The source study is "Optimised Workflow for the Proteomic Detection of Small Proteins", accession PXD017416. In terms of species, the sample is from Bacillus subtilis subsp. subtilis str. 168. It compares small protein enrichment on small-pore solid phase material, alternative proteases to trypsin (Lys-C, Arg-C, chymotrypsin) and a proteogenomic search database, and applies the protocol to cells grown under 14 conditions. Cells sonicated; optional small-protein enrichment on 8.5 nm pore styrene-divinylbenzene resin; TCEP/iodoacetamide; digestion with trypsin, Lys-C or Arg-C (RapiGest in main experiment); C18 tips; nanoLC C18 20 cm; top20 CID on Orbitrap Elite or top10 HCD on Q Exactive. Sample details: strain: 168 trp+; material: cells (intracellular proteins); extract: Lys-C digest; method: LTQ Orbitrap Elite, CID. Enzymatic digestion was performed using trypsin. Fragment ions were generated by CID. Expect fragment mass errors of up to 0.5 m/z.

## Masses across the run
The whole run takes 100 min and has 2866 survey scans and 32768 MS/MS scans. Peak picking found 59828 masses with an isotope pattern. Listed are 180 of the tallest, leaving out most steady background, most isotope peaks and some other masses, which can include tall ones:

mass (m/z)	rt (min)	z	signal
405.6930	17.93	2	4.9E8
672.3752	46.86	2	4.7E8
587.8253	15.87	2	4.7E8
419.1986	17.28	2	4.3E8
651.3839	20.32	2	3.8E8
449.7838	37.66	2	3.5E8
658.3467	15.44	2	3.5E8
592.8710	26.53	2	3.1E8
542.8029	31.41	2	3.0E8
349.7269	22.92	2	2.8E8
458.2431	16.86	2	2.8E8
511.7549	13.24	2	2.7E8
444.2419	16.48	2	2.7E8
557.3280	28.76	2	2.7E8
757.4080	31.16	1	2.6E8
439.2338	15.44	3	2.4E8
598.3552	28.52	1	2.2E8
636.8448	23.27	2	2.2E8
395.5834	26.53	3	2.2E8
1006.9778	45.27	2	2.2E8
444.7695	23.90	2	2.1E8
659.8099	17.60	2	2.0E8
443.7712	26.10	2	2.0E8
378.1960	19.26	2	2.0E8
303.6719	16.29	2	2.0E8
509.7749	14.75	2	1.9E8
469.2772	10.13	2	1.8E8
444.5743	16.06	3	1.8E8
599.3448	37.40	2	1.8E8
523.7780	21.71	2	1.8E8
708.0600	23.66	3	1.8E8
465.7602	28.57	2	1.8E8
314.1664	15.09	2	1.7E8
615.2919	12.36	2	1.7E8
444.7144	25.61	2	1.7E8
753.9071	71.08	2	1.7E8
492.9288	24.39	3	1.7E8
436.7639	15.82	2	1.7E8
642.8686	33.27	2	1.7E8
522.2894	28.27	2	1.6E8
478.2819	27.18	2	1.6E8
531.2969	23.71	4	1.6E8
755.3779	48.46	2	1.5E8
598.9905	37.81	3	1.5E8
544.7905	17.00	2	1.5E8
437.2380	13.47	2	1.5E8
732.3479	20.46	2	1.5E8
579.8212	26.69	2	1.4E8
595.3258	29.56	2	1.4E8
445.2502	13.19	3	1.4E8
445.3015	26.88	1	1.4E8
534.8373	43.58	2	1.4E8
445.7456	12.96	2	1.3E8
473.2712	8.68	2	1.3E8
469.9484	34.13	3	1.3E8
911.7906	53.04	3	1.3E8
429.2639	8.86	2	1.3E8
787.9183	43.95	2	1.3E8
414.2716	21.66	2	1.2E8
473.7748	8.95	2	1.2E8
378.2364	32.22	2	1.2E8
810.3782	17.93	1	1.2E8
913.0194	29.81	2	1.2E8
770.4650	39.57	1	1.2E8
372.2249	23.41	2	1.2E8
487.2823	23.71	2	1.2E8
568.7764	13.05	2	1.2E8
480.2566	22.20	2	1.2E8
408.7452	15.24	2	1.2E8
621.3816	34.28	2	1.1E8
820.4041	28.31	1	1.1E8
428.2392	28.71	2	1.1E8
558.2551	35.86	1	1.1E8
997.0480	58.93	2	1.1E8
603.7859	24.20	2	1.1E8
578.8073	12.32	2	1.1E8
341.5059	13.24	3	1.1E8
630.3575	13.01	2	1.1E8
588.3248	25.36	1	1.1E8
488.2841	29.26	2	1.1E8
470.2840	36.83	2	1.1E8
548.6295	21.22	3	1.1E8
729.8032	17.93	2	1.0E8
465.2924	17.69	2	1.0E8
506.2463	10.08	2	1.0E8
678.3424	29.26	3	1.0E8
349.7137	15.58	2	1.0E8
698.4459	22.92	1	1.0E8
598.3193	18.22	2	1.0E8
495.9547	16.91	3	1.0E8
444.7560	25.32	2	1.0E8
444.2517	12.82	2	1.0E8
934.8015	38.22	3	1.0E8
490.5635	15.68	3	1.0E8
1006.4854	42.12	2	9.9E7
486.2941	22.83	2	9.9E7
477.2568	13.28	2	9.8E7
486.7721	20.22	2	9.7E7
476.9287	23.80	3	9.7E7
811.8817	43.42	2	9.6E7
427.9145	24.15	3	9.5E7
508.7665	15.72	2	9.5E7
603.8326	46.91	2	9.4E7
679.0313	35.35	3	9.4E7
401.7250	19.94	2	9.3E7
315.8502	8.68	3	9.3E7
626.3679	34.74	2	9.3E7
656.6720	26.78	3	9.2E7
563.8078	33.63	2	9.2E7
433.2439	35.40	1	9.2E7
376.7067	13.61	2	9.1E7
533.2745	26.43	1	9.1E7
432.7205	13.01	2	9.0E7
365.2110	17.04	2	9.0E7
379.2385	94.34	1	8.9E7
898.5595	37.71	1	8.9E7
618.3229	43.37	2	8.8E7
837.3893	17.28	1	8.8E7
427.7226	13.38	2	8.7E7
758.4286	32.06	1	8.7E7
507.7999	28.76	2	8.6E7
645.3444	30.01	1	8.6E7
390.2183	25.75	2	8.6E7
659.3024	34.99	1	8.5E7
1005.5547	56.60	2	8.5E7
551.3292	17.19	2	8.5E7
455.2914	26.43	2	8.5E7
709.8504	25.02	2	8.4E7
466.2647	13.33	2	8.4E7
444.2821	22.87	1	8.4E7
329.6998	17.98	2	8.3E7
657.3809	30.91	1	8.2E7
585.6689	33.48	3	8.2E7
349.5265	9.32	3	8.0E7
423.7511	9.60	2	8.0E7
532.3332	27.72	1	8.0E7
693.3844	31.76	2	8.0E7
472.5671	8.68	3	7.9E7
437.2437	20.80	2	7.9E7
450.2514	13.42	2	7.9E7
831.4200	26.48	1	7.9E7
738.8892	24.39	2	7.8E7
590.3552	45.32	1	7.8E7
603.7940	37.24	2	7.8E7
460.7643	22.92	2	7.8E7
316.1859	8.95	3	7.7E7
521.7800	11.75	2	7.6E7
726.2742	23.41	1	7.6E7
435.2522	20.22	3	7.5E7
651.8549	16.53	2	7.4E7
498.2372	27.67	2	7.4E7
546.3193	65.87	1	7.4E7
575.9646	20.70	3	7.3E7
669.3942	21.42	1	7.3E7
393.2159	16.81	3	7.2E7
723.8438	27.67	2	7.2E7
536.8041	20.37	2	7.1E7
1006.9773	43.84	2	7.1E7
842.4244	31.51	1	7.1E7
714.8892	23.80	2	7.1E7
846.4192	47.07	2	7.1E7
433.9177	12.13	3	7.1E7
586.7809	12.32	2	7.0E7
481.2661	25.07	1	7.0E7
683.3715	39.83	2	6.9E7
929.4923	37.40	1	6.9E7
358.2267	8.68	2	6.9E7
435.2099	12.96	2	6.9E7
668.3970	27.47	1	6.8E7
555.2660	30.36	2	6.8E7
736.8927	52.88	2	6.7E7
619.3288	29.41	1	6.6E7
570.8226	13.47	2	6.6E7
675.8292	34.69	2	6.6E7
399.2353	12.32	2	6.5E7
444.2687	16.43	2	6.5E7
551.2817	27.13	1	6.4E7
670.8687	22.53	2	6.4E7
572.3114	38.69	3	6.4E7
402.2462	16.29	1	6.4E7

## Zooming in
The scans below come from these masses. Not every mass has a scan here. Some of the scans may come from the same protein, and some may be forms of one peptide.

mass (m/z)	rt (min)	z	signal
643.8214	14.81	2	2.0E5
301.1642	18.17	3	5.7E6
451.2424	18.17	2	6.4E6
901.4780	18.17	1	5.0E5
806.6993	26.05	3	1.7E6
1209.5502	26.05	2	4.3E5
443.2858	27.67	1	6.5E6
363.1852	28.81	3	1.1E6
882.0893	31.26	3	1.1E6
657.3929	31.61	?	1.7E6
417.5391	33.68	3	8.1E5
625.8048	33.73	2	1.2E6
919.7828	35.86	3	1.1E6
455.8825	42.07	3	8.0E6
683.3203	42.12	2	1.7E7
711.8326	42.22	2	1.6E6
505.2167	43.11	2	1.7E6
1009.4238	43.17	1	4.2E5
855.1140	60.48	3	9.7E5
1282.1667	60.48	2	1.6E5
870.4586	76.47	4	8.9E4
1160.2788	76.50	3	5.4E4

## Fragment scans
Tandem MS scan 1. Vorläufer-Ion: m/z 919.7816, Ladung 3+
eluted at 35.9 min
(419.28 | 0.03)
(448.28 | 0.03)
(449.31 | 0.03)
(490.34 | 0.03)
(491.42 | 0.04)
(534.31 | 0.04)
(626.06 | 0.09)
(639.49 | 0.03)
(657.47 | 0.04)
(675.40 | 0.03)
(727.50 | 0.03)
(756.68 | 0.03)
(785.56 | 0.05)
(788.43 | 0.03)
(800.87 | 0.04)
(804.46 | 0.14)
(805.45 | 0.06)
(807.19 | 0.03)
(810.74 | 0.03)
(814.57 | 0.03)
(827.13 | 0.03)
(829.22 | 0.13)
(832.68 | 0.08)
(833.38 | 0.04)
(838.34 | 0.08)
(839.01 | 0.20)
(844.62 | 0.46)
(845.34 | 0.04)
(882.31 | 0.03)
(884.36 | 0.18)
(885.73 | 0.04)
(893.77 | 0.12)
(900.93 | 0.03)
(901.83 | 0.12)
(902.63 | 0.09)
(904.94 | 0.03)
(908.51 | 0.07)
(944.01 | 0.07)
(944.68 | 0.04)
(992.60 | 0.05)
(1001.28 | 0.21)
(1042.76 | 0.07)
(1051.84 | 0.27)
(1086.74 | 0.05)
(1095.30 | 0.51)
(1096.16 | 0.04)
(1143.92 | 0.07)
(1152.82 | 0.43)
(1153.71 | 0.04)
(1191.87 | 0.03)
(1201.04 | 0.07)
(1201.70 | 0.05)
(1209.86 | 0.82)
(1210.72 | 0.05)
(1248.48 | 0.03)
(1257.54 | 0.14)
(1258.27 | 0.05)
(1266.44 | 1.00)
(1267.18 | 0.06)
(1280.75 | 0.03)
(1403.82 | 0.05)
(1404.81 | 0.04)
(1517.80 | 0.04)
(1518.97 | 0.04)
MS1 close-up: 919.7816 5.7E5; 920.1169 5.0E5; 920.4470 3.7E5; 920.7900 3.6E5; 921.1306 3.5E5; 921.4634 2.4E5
Peak labels: {"y4": 448.28, "y11++": 626.06, "y12++ +V": 675.40, "y14++ +GY": 785.56, "y15++ +S": 829.22, "y16++ +E": 893.77, "y17++ +T": 944.01, "y18++ +N": 1001.28, "y19++ +T": 1051.84, "y20++ +S": 1095.30, "y21++ +D": 1152.82, "y22++ +N": 1209.86, "y23++ +L": 1266.44, "y23+++": 844.62, "y16-H2O++": 884.36, "y23-NH3++ or y23-H2O++": 1257.54}
Assignment: LILNDSTNTESGYVSNQTRTDLMGK - 99%
Protein: Membrane protein NfeD1b (nfeD1, P54465)

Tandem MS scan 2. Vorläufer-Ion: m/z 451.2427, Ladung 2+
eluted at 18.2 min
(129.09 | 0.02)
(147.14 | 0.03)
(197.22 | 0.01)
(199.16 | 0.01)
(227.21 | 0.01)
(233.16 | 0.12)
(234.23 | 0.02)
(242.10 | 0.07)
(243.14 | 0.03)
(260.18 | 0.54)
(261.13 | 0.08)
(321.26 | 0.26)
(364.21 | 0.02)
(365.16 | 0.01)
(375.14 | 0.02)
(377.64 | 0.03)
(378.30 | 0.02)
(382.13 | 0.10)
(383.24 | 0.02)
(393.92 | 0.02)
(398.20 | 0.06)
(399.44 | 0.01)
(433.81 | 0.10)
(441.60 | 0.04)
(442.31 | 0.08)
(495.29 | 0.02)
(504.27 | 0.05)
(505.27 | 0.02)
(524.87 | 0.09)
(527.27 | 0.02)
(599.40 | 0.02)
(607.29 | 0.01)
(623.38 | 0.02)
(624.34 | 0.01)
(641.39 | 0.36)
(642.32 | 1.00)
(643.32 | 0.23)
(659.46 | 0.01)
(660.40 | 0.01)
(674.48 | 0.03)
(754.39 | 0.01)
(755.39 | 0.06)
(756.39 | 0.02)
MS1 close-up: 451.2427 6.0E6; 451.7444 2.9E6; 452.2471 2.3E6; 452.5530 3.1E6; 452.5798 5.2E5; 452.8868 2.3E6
Peak labels: {"y1 +K": 147.14, "y2 +L": 260.18, "y4 +ED": 504.27, "y5 +H": 641.39, "y5++": 321.26, "y6++ +L": 377.64, "b2 +FL": 261.13, "b3 +H": 398.20, "b4 +E": 527.27, "b5 +D": 642.32, "b6 +L": 755.39, "y1-H2O": 129.09, "y2-H2O": 242.10, "a2": 233.16, "p-H2O++": 442.31, "y4 iso1": 505.27, "b5 iso1": 643.32, "b6 iso1": 756.39}
Assignment: FLHEDLK - 99%
Protein: Small ribosomal subunit protein uS3 (rpsC, P21465)

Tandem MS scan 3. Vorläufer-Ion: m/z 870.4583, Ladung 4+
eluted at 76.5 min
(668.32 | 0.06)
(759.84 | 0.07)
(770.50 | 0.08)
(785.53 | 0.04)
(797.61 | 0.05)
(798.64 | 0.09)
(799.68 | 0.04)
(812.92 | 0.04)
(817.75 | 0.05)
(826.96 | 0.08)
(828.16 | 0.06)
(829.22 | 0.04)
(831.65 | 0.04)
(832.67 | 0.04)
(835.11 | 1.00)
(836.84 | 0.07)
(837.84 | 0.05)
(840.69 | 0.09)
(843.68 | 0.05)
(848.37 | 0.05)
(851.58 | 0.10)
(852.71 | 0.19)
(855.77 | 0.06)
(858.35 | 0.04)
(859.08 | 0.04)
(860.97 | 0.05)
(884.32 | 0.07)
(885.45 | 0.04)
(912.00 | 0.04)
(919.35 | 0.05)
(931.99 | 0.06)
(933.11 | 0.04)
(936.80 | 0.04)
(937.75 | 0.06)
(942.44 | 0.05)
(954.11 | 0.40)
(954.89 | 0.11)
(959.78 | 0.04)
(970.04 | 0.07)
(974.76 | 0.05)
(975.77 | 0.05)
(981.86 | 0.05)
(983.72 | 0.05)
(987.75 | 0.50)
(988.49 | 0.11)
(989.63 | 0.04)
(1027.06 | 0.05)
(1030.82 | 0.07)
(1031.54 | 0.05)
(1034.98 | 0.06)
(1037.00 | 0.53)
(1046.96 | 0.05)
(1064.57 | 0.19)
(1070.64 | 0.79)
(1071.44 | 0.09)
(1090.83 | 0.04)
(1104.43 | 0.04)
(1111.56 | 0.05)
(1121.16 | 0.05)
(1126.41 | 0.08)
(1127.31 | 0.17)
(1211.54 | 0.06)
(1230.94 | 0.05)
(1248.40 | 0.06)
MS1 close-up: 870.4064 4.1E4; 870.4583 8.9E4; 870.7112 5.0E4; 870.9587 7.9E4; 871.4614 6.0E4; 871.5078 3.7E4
Peak labels: {"y6": 668.32, "y14++": 798.64, "y26+++": 954.11, "y27+++ +T": 987.75, "y28+++ +F": 1037.00, "y29+++ +T": 1070.64, "b16++": 826.96, "b15++ or y21+++": 770.50, "y10-H2O or b10-H2O": 1064.57}
Assignment: VGITFTPLRPSGTVIIDDERLDVVSEGSFTEK selected as M+1 - 85%
Protein: Membrane protein NfeD1b (nfeD1, P54465)

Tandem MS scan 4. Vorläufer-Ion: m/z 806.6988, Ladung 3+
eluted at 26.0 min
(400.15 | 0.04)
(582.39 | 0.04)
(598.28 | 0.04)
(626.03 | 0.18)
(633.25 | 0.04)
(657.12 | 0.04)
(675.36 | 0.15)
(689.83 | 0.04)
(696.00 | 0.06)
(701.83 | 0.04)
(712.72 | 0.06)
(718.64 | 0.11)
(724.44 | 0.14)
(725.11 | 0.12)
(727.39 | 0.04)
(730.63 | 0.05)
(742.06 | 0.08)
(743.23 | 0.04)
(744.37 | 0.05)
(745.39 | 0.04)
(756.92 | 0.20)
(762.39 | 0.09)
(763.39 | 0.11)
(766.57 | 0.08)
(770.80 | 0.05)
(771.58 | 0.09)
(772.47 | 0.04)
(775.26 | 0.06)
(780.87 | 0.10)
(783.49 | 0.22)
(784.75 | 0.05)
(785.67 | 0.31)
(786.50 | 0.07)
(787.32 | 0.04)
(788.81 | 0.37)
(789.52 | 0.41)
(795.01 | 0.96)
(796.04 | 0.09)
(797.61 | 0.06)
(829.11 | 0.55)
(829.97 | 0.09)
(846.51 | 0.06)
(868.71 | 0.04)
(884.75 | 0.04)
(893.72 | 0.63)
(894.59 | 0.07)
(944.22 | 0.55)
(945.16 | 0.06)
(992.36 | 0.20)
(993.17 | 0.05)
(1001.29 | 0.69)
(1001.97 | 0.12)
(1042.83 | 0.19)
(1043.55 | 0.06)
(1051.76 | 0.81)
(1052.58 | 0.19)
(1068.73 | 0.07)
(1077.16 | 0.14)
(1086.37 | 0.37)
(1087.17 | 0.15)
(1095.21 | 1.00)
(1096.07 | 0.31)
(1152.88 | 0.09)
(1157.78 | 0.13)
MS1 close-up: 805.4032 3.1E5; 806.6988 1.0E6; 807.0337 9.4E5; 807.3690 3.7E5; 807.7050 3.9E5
Compared with scan 1, this peptide measures about 339.25 Da lighter. Shared peaks include scan 1's y14++, y15++, y16++, y17++, y18++, y19++, y20++ and y21++.
Peak labels: {"y10++": 582.39, "y11++ +S": 626.03, "y12++ +V": 675.36, "y13++ +Y": 756.92, "y14++ +G": 785.67, "y15++ +S": 829.11, "y16++ +E": 893.72, "y17++ +T": 944.22, "y18++ +N": 1001.29, "y19++ +T": 1051.76, "y20++ +S": 1095.21, "y21++ +D": 1152.88, "b6": 633.25, "b7 +E": 762.39, "b4-H2O": 400.15, "b7-H2O": 744.37, "b19++ or y19-H2O++": 1042.83}
Assignment: NDSTNTESGYVSNQTRTDLMGK - 99%
Protein: Membrane protein NfeD1b (nfeD1, P54465)

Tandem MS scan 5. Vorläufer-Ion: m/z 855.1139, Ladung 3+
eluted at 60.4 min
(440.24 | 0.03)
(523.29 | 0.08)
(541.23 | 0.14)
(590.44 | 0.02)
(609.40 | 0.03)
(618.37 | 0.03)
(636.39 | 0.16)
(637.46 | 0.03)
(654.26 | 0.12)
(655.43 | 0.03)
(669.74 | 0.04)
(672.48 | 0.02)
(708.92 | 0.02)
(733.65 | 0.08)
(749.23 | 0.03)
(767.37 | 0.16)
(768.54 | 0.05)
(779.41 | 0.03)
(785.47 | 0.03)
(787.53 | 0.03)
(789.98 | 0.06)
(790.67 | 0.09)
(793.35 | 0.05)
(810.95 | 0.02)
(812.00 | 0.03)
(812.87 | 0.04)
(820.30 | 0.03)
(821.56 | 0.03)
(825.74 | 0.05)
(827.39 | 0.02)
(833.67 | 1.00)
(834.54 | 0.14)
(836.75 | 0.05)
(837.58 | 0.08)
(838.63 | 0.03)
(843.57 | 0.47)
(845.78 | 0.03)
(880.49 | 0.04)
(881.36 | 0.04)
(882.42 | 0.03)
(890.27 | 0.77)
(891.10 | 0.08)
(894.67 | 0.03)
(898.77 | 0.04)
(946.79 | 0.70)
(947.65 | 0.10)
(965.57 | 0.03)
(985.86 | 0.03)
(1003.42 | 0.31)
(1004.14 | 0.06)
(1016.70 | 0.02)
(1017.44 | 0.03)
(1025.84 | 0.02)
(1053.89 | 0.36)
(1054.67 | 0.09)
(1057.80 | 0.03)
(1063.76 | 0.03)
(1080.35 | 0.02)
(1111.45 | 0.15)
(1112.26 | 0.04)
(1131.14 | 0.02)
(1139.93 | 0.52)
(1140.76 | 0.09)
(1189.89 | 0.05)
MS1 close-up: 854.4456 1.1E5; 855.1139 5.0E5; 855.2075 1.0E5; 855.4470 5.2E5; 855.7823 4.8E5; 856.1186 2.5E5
Peak labels: {"y5": 609.40, "y12++": 733.65, "y13++ +L": 789.98, "y14++ +S": 833.67, "y15++ +I": 890.27, "y16++ +L": 946.79, "y17++ +L": 1003.42, "y18++ +T": 1053.89, "y19++ +D": 1111.45, "y20++ +G": 1139.93, "b8": 785.47, "b7-H2O": 654.26, "b8-H2O": 767.37, "b9-H2O": 880.49, "b7-H2O iso1": 655.43, "b8-H2O iso1": 768.54}
Assignment: EGVGDTLLISLQDVTREQLGYEK - 99%
Protein: Putative tRNA-binding protein YtpR (ytpR, O34943)

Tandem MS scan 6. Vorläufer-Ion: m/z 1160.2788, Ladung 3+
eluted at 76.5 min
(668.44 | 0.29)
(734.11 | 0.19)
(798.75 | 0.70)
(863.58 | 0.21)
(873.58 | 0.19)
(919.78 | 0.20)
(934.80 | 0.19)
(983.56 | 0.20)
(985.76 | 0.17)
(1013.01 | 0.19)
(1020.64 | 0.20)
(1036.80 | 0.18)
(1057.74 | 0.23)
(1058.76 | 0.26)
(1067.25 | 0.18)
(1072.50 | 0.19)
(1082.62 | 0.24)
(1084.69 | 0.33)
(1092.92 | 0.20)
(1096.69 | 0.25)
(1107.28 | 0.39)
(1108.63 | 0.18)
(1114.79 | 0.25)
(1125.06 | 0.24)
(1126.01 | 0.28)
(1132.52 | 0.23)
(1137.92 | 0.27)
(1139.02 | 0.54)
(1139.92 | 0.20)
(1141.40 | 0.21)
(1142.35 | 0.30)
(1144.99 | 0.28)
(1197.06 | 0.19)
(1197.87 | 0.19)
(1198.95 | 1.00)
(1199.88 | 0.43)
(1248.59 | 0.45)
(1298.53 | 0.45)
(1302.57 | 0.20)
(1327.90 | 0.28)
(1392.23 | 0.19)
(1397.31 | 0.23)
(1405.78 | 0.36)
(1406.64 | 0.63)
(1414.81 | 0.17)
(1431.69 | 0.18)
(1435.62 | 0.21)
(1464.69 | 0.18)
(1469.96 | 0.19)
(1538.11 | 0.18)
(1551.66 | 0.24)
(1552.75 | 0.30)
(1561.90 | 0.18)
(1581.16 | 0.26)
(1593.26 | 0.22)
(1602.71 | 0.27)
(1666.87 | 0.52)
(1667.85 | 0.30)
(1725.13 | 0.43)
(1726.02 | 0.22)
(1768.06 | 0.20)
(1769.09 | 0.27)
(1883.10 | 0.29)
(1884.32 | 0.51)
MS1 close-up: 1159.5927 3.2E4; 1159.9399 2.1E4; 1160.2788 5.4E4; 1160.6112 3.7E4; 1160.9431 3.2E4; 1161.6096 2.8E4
Peak labels: {"y6": 668.44, "y9 +VSE": 983.56, "y10 +V": 1082.62, "y30+++": 1108.63, "b9": 985.76, "b13": 1327.90, "b17": 1768.06, "b18 +D": 1883.10, "b23++": 1248.59, "b24++ +V": 1298.53, "b26++ +SE": 1406.64, "b30++": 1602.71, "b31++ +E": 1666.87, "b26-H2O++": 1397.31, "y22++ or b22++": 1198.95, "b17 iso1": 1769.09}
Assignment: VGITFTPLRPSGTVIIDDER[+0.9840]LDVVSEGSFTEK - 20%; else VGITFTPLRPSGTVIIDDERLDVVSEGSFTEK selected as M+1 - 15%
Either deamidation, or the instrument picked a heavier isotope.
Protein: Membrane protein NfeD1b (nfeD1, P54465), if the peptide is right

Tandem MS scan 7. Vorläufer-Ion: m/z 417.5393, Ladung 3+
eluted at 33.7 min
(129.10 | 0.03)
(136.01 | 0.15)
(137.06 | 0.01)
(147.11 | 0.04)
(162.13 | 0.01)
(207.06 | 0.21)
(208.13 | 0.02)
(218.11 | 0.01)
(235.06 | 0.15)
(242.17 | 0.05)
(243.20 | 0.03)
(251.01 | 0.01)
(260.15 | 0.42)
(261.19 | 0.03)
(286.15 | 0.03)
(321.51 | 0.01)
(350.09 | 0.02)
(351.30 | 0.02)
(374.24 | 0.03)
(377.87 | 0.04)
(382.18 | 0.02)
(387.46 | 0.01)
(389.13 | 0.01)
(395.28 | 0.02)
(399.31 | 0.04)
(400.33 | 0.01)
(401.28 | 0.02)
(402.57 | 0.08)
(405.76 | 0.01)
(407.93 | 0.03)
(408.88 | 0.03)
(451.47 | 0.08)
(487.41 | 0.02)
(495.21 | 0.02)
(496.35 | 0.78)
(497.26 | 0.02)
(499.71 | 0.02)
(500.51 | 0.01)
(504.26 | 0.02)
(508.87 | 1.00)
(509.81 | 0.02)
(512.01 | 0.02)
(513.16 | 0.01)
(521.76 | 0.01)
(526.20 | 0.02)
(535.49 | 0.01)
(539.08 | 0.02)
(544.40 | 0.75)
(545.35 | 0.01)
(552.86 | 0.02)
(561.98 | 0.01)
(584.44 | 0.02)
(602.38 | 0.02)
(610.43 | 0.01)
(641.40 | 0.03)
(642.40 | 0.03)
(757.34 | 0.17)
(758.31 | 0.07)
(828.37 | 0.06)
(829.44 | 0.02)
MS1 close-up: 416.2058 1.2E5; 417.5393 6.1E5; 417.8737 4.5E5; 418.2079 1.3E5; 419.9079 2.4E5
Compared with scan 2, this peptide measures about 349.13 Da heavier. Recurring here: scan 2's y1, y2, y4, y5 and y6++.
Peak labels: {"y1 +K": 147.11, "y2 +L": 260.15, "y4 +ED": 504.26, "y5 +H": 641.40, "y6++ +L": 377.87, "y7++ +F": 451.47, "y8++ +D": 508.87, "y9++ +A": 544.40, "b2 +YA": 235.06, "b3 +D": 350.09, "b6++ +FLH": 374.24, "b8++ +ED": 496.35, "y1-H2O": 129.10, "y2-H2O": 242.17, "a2": 207.06, "imm Y": 136.01}
Assignment: YADFLHEDLK - 99%
Protein: Small ribosomal subunit protein uS3 (rpsC, P21465)

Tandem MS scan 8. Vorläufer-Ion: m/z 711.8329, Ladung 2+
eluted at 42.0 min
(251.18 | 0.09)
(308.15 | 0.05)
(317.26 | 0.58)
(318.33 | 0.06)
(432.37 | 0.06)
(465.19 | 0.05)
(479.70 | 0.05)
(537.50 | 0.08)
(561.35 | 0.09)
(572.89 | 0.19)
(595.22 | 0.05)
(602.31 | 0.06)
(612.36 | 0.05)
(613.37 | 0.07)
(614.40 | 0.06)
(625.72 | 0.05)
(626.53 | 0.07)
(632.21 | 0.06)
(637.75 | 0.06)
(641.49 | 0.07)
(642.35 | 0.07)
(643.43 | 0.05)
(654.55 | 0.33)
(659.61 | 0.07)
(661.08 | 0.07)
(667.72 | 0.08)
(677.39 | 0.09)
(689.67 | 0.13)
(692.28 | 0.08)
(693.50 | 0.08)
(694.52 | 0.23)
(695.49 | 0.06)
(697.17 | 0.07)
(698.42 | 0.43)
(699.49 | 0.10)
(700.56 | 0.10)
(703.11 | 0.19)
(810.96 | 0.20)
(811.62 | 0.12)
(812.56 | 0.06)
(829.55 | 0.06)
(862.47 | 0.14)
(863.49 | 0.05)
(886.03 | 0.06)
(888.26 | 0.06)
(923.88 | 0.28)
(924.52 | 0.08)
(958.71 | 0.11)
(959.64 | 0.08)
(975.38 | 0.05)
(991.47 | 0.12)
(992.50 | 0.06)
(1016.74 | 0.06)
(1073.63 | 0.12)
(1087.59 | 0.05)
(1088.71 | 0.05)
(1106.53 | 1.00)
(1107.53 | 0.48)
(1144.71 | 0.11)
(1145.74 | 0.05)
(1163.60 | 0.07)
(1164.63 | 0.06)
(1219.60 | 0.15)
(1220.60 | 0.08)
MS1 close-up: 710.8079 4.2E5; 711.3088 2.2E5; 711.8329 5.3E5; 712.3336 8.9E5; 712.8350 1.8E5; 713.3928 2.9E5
Peak labels: none
Assignment: no peptide assigned

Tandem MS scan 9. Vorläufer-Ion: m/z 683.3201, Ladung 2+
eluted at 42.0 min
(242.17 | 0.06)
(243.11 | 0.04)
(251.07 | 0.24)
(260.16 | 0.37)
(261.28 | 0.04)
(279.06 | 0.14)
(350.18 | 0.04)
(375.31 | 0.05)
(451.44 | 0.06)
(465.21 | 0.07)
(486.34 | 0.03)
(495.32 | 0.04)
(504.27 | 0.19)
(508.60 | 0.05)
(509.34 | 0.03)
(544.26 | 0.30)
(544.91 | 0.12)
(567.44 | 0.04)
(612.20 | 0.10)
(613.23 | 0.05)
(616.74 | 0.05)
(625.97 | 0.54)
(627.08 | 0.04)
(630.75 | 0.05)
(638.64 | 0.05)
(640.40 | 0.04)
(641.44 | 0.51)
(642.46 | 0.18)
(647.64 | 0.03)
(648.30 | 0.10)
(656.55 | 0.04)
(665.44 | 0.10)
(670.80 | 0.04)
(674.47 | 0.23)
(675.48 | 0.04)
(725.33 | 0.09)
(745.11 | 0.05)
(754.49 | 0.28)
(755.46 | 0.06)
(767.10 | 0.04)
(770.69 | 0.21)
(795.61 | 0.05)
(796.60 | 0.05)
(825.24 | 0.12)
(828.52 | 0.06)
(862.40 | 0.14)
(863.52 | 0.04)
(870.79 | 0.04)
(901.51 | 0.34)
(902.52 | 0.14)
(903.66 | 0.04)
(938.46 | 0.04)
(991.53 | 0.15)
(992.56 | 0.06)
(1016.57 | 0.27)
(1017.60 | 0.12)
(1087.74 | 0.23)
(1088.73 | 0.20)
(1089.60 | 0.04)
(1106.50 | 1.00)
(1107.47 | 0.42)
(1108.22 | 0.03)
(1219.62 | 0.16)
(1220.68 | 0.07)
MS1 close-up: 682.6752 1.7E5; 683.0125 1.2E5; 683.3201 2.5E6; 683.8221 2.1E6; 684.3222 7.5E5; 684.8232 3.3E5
Against scan 7, this peptide measures about 115.03 Da heavier. The peaks in common include that scan's y2, y4, y5, y7++ and y9++. Shifted by that mass: that scan's b2 to 350.18 (b3 here), b3 to 465.21 (b4 here).
Peak labels: {"y2 +LK": 260.16, "y3 +D": 375.31, "y4 +E": 504.27, "y5 +H": 641.44, "y6 +L": 754.49, "y7 +F": 901.51, "y7++": 451.44, "y8 +D": 1016.57, "y9 +A": 1087.74, "y9++": 544.26, "y10++ +Y": 625.97, "b2 +DY": 279.06, "b3 +A": 350.18, "b4 +D": 465.21, "b5 +F": 612.20, "b6 +L": 725.33, "b7 +H": 862.40, "b8 +E": 991.53, "b9 +D": 1106.50, "b10 +L": 1219.62, "y2-H2O": 242.17, "y4-H2O": 486.34, "a2": 251.07, "p-H2O++": 674.47, "b5 iso1": 613.23, "y5 iso1": 642.46, "y6 iso1": 755.46, "b7 iso1": 863.52, "y7 iso1": 902.52, "b8 iso1": 992.56, "y8 iso1": 1017.60, "y9 iso1": 1088.73, "b9 iso1": 1107.47, "b10 iso1": 1220.68}
Assignment: DYADFLHEDLK - 99%
Protein: Small ribosomal subunit protein uS3 (rpsC, P21465)

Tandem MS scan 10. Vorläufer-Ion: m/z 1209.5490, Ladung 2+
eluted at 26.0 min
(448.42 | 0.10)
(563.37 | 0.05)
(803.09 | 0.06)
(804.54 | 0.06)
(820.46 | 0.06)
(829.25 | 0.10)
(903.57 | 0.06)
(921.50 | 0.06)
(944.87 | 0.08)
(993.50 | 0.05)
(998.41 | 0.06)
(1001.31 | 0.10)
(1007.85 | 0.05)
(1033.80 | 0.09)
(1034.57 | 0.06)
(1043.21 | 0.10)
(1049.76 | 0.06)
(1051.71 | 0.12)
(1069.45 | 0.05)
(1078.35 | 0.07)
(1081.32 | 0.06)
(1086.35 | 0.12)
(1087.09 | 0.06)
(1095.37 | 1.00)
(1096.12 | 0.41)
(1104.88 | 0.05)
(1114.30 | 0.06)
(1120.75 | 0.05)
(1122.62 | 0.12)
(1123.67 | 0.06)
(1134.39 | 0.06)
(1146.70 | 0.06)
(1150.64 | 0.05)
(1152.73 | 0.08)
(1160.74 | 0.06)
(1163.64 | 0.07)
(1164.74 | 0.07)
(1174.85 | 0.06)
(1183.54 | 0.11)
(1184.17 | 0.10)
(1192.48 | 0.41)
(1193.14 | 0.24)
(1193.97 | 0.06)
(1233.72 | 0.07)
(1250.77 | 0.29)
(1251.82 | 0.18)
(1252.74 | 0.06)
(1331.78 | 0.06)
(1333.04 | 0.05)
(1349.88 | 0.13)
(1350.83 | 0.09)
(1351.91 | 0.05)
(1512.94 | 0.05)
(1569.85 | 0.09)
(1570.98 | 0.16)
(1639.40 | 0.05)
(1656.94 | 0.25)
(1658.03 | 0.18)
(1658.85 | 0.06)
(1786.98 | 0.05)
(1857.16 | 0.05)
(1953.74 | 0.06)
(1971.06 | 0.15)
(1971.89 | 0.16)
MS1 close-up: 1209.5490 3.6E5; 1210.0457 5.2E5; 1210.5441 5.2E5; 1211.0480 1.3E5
The same neutral mass as scan 4, in a different charge state and at about the same time. Shared peaks include that scan's y15++, y18++, y19++, y20++ and y21++.
Peak labels: {"y4": 448.42, "y5 +D": 563.37, "y8 +TRT": 921.50, "y9 +Q": 1049.76, "y10 +N": 1163.64, "y11 +S": 1250.77, "y12 +V": 1349.88, "y13 +Y": 1512.94, "y14 +G": 1569.85, "y15 +S": 1656.94, "y15++": 829.25, "y18++ +NTE": 1001.31, "y19++ +T": 1051.71, "y20++ +S": 1095.37, "y21++ +D": 1152.73, "b10": 1069.45, "b18": 1971.06, "y8-H2O": 903.57, "y10-NH3": 1146.70, "y11-NH3": 1233.72, "y12-H2O": 1331.78, "y20-H2O++": 1086.35, "b11-H2O": 1150.64, "y11 iso1": 1251.82, "y12 iso1": 1350.83, "y15 iso1": 1658.03, "b18 iso1": 1971.89}
Assignment: NDSTNTESGYVSNQTRTDLMGK - 99%
Protein: Membrane protein NfeD1b (nfeD1, P54465)

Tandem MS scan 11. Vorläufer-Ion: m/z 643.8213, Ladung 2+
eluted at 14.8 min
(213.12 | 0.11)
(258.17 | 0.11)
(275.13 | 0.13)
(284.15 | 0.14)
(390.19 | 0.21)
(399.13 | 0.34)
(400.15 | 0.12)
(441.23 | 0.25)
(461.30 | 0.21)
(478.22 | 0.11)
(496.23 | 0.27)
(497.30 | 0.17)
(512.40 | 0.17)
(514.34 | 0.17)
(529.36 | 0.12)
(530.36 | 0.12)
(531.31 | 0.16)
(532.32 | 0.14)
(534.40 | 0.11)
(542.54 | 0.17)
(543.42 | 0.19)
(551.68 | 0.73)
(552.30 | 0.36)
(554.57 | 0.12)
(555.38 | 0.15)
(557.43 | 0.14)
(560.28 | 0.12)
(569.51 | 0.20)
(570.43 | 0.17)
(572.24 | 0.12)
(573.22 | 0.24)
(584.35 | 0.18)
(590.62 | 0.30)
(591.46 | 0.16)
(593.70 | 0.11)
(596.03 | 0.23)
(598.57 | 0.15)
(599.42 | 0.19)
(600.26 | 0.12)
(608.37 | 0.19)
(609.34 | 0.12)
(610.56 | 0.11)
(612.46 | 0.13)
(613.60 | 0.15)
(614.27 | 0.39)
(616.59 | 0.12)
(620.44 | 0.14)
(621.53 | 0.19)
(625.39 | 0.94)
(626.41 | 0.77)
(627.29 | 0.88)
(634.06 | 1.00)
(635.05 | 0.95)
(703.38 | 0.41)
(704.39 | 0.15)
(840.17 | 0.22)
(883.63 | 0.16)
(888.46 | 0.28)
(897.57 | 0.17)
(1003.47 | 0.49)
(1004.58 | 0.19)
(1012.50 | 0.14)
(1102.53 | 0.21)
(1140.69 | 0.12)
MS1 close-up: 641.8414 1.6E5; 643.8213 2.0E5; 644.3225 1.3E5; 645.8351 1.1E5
Peak labels: {"y2 +QK": 275.13, "y3 +D": 390.19, "y4 +A": 461.30, "y5 +A": 532.32, "y7 +GN": 703.38, "y9 +GQ": 888.46, "y10 +D": 1003.47, "y11 +V": 1102.53, "y11++": 551.68, "y12++ +I": 608.37, "b3 +AIV": 284.15, "b4 +D": 399.13, "b6 +GQ": 584.35, "b10": 897.57, "b11 +D": 1012.50, "b12 +Q": 1140.69, "y2-NH3": 258.17, "b4 iso1": 400.15, "y7 iso1": 704.39, "y10 iso1": 1004.58}
Assignment: AIVDGQGNAADQK - 99%
Protein: Membrane protein NfeD1b (nfeD1, P54465)

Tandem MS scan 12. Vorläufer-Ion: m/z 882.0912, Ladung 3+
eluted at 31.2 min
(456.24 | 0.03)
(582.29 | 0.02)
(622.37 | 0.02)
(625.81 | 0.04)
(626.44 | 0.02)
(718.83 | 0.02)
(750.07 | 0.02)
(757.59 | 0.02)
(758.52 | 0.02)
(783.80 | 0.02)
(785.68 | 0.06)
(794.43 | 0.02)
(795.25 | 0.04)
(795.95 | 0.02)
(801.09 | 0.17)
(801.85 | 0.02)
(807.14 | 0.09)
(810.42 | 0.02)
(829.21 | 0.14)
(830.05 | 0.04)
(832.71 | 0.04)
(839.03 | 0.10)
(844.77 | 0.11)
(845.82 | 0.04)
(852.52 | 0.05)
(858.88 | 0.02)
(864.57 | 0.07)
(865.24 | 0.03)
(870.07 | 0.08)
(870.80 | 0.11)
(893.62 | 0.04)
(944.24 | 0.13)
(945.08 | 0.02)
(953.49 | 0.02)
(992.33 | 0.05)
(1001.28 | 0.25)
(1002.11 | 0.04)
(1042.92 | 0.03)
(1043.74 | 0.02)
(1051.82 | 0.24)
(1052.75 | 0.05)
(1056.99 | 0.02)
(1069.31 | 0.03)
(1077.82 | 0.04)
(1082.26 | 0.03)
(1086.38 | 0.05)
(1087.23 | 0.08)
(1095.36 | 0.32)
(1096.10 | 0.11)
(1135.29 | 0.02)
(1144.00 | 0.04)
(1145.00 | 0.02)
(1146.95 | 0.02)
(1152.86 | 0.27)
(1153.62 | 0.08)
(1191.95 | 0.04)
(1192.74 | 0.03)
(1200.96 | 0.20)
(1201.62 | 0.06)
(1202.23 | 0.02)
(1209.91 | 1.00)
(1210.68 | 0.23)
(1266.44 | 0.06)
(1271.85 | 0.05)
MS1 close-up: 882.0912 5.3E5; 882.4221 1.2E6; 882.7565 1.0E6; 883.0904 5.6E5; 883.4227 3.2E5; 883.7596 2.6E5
Compared with scan 1, this peptide measures about 113.07 Da lighter. The peaks in common include scan 1's y16++, y17++, y18++, y19++, y20++, y21++, y22++ and y23+++.
Peak labels: {"y14++": 785.68, "y15++ +S": 829.21, "y16++ +E": 893.62, "y17++ +T": 944.24, "y18++ +N": 1001.28, "y19++ +T": 1051.82, "y20++ +S": 1095.36, "y21++ +D": 1152.86, "y22++ +N": 1209.91, "y22+++": 807.14, "y23+++ +L": 844.77, "b4": 456.24, "y22-H2O++ or y22-NH3++": 1200.96}
Assignment: ILNDSTNTESGYVSNQTRTDLMGK - 99%
Protein: Membrane protein NfeD1b (nfeD1, P54465)

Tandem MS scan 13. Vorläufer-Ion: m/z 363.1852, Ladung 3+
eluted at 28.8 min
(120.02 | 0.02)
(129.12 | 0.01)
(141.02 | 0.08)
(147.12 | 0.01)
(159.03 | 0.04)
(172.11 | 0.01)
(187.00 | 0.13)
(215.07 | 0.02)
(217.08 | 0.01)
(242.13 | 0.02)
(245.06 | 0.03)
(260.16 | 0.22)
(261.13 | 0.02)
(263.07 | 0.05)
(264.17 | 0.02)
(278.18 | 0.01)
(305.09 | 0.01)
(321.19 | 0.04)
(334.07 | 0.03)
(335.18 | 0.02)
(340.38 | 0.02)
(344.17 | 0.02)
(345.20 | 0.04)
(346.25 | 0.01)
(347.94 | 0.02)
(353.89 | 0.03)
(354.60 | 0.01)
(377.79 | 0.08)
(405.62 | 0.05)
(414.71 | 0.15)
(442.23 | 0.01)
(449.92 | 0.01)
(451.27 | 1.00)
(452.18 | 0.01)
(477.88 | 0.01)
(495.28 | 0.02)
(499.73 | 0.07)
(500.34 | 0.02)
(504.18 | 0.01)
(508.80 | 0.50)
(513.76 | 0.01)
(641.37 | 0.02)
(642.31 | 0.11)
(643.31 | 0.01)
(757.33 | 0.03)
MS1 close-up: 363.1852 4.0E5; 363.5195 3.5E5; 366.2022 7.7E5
Compared with scan 7, this peptide measures about 163.06 Da lighter. The peaks in common include that scan's y2, y5, y6++, y7++ and y8++. Moved by the same mass, divided by the ion's charge: that scan's b3 to 187.00 (b2 here), b8++ to 414.71 (b7++ here).
Peak labels: {"y2 +LK": 260.16, "y5 +HED": 641.37, "y5++": 321.19, "y6++ +L": 377.79, "y7++ +F": 451.27, "y8++ +D": 508.80, "b2 +AD": 187.00, "b3 +F": 334.07, "b7++": 414.71, "y8-H2O++": 499.73, "b4-H2O++": 215.07, "b7-H2O++": 405.62, "a2": 159.03}
Assignment: ADFLHEDLK - 99%
Protein: Small ribosomal subunit protein uS3 (rpsC, P21465)

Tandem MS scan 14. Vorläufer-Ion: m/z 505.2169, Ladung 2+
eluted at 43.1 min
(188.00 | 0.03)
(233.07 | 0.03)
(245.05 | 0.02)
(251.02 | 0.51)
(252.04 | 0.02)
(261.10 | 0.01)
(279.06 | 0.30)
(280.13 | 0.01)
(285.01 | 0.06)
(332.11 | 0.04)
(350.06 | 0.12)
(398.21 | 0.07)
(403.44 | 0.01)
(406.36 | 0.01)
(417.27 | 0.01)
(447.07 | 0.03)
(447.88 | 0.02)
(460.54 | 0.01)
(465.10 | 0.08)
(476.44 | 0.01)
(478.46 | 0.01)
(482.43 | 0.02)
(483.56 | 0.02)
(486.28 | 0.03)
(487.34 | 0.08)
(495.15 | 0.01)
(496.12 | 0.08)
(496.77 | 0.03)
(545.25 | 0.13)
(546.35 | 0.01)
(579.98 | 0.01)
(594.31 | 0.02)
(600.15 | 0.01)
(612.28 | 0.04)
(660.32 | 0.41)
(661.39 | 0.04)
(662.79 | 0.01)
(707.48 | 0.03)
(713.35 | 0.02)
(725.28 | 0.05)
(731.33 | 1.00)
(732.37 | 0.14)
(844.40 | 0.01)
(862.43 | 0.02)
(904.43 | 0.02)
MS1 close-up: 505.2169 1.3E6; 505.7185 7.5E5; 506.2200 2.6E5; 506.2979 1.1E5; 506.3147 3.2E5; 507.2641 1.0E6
Compared with scan 9, this peptide measures about 356.21 Da lighter. The peaks in common include scan 9's b2, b3, b4, b5 and b6. Moved by the same mass: scan 9's y5 to 285.01 (y2 here), y6 to 398.21 (y3 here), y7 to 545.25 (y4 here), y8 to 660.32 (y5 here), y9 to 731.33 (y6 here).
Peak labels: {"y2 +HE": 285.01, "y3 +L": 398.21, "y4 +F": 545.25, "y5 +D": 660.32, "y6 +A": 731.33, "b2 +DY": 279.06, "b3 +A": 350.06, "b4 +D": 465.10, "b5 +F": 612.28, "b6 +L": 725.28, "b3-H2O": 332.11, "b4-H2O": 447.07, "b5-H2O": 594.31, "a2": 251.02, "p-H2O++": 496.12, "y4 iso1": 546.35, "y5 iso1": 661.39, "y6 iso1": 732.37}
Assignment: DYADFLHE - 99%
Protein: Small ribosomal subunit protein uS3 (rpsC, P21465)

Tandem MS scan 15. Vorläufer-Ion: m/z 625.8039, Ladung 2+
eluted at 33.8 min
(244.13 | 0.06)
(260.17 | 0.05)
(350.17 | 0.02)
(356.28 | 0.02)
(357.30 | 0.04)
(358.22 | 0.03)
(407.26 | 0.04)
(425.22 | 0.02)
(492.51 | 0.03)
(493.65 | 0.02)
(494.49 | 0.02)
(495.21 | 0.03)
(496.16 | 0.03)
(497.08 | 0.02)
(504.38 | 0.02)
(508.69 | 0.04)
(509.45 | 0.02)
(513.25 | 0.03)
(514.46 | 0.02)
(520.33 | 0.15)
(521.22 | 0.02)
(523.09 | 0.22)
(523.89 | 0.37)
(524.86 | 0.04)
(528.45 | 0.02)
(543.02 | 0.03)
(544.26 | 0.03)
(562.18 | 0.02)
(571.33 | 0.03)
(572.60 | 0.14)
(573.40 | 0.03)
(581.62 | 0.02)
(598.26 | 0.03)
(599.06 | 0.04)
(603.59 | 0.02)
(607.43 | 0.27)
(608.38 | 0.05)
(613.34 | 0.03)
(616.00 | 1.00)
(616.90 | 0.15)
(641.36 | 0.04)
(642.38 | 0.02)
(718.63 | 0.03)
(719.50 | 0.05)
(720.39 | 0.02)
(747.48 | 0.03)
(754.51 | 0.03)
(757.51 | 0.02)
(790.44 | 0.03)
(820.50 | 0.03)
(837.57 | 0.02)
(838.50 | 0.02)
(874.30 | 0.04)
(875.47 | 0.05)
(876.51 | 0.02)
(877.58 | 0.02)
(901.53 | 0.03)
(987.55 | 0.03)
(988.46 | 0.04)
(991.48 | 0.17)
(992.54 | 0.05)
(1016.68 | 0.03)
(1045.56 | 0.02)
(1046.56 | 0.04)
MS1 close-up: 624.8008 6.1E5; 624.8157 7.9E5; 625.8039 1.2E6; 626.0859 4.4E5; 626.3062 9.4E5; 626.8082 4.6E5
Same neutral mass as scan 7, at another charge and at about the same time. The peaks in common include that scan's b3, y2, y4 and y5.
Peak labels: {"y2 +LK": 260.17, "y4 +ED": 504.38, "y5 +H": 641.36, "y6 +L": 754.51, "y7 +F": 901.53, "y8 +D": 1016.68, "b3 +YAD": 350.17, "b6 +FLH": 747.48, "b8 +ED": 991.48, "y3-H2O": 357.30, "y5 iso1": 642.38, "b8 iso1": 992.54}
Assignment: YADFLHEDLK - 90%
Protein: Small ribosomal subunit protein uS3 (rpsC, P21465)

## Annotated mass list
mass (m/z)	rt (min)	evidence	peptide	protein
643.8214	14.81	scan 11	AIVDGQGNAADQK	nfeD1
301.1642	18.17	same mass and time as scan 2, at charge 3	FLHEDLK	rpsC
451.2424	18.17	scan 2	FLHEDLK	rpsC
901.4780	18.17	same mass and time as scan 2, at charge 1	FLHEDLK	rpsC
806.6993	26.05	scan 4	NDSTNTESGYVSNQTRTDLMGK	nfeD1
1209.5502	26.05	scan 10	NDSTNTESGYVSNQTRTDLMGK	nfeD1
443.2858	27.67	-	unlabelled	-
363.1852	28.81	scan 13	ADFLHEDLK	rpsC
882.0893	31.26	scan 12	ILNDSTNTESGYVSNQTRTDLMGK	nfeD1
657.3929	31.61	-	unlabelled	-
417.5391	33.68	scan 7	YADFLHEDLK	rpsC
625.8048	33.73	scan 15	YADFLHEDLK	rpsC
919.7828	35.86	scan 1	LILNDSTNTESGYVSNQTRTDLMGK	nfeD1
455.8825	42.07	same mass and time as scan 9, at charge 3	DYADFLHEDLK	rpsC
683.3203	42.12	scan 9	DYADFLHEDLK	rpsC
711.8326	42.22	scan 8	unlabelled	-
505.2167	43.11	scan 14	DYADFLHE	rpsC
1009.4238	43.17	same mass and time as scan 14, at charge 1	DYADFLHE	rpsC
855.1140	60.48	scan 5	EGVGDTLLISLQDVTREQLGYEK	ytpR
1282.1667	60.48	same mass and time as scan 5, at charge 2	EGVGDTLLISLQDVTREQLGYEK	ytpR
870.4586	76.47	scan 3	VGITFTPLRPSGTVIIDDERLDVVSEGSFTEK selected as M+1	nfeD1
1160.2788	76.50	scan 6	VGITFTPLRPSGTVIIDDER[+0.9840]LDVVSEGSFTEK (only a guess)	nfeD1, if the peptide is right

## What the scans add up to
- Scans 1, 3, 4, 10, 11 and 12: 5 peptides of Membrane protein NfeD1b (nfeD1, P54465). These scans cover residues 127-139 and 362-418 of its 437 residues. Scan 6 may belong here too.
- Scans 2, 7, 9, 13, 14 and 15: 5 peptides of Small ribosomal subunit protein uS3 (rpsC, P21465). These scans cover residues 27-37 of its 218 residues.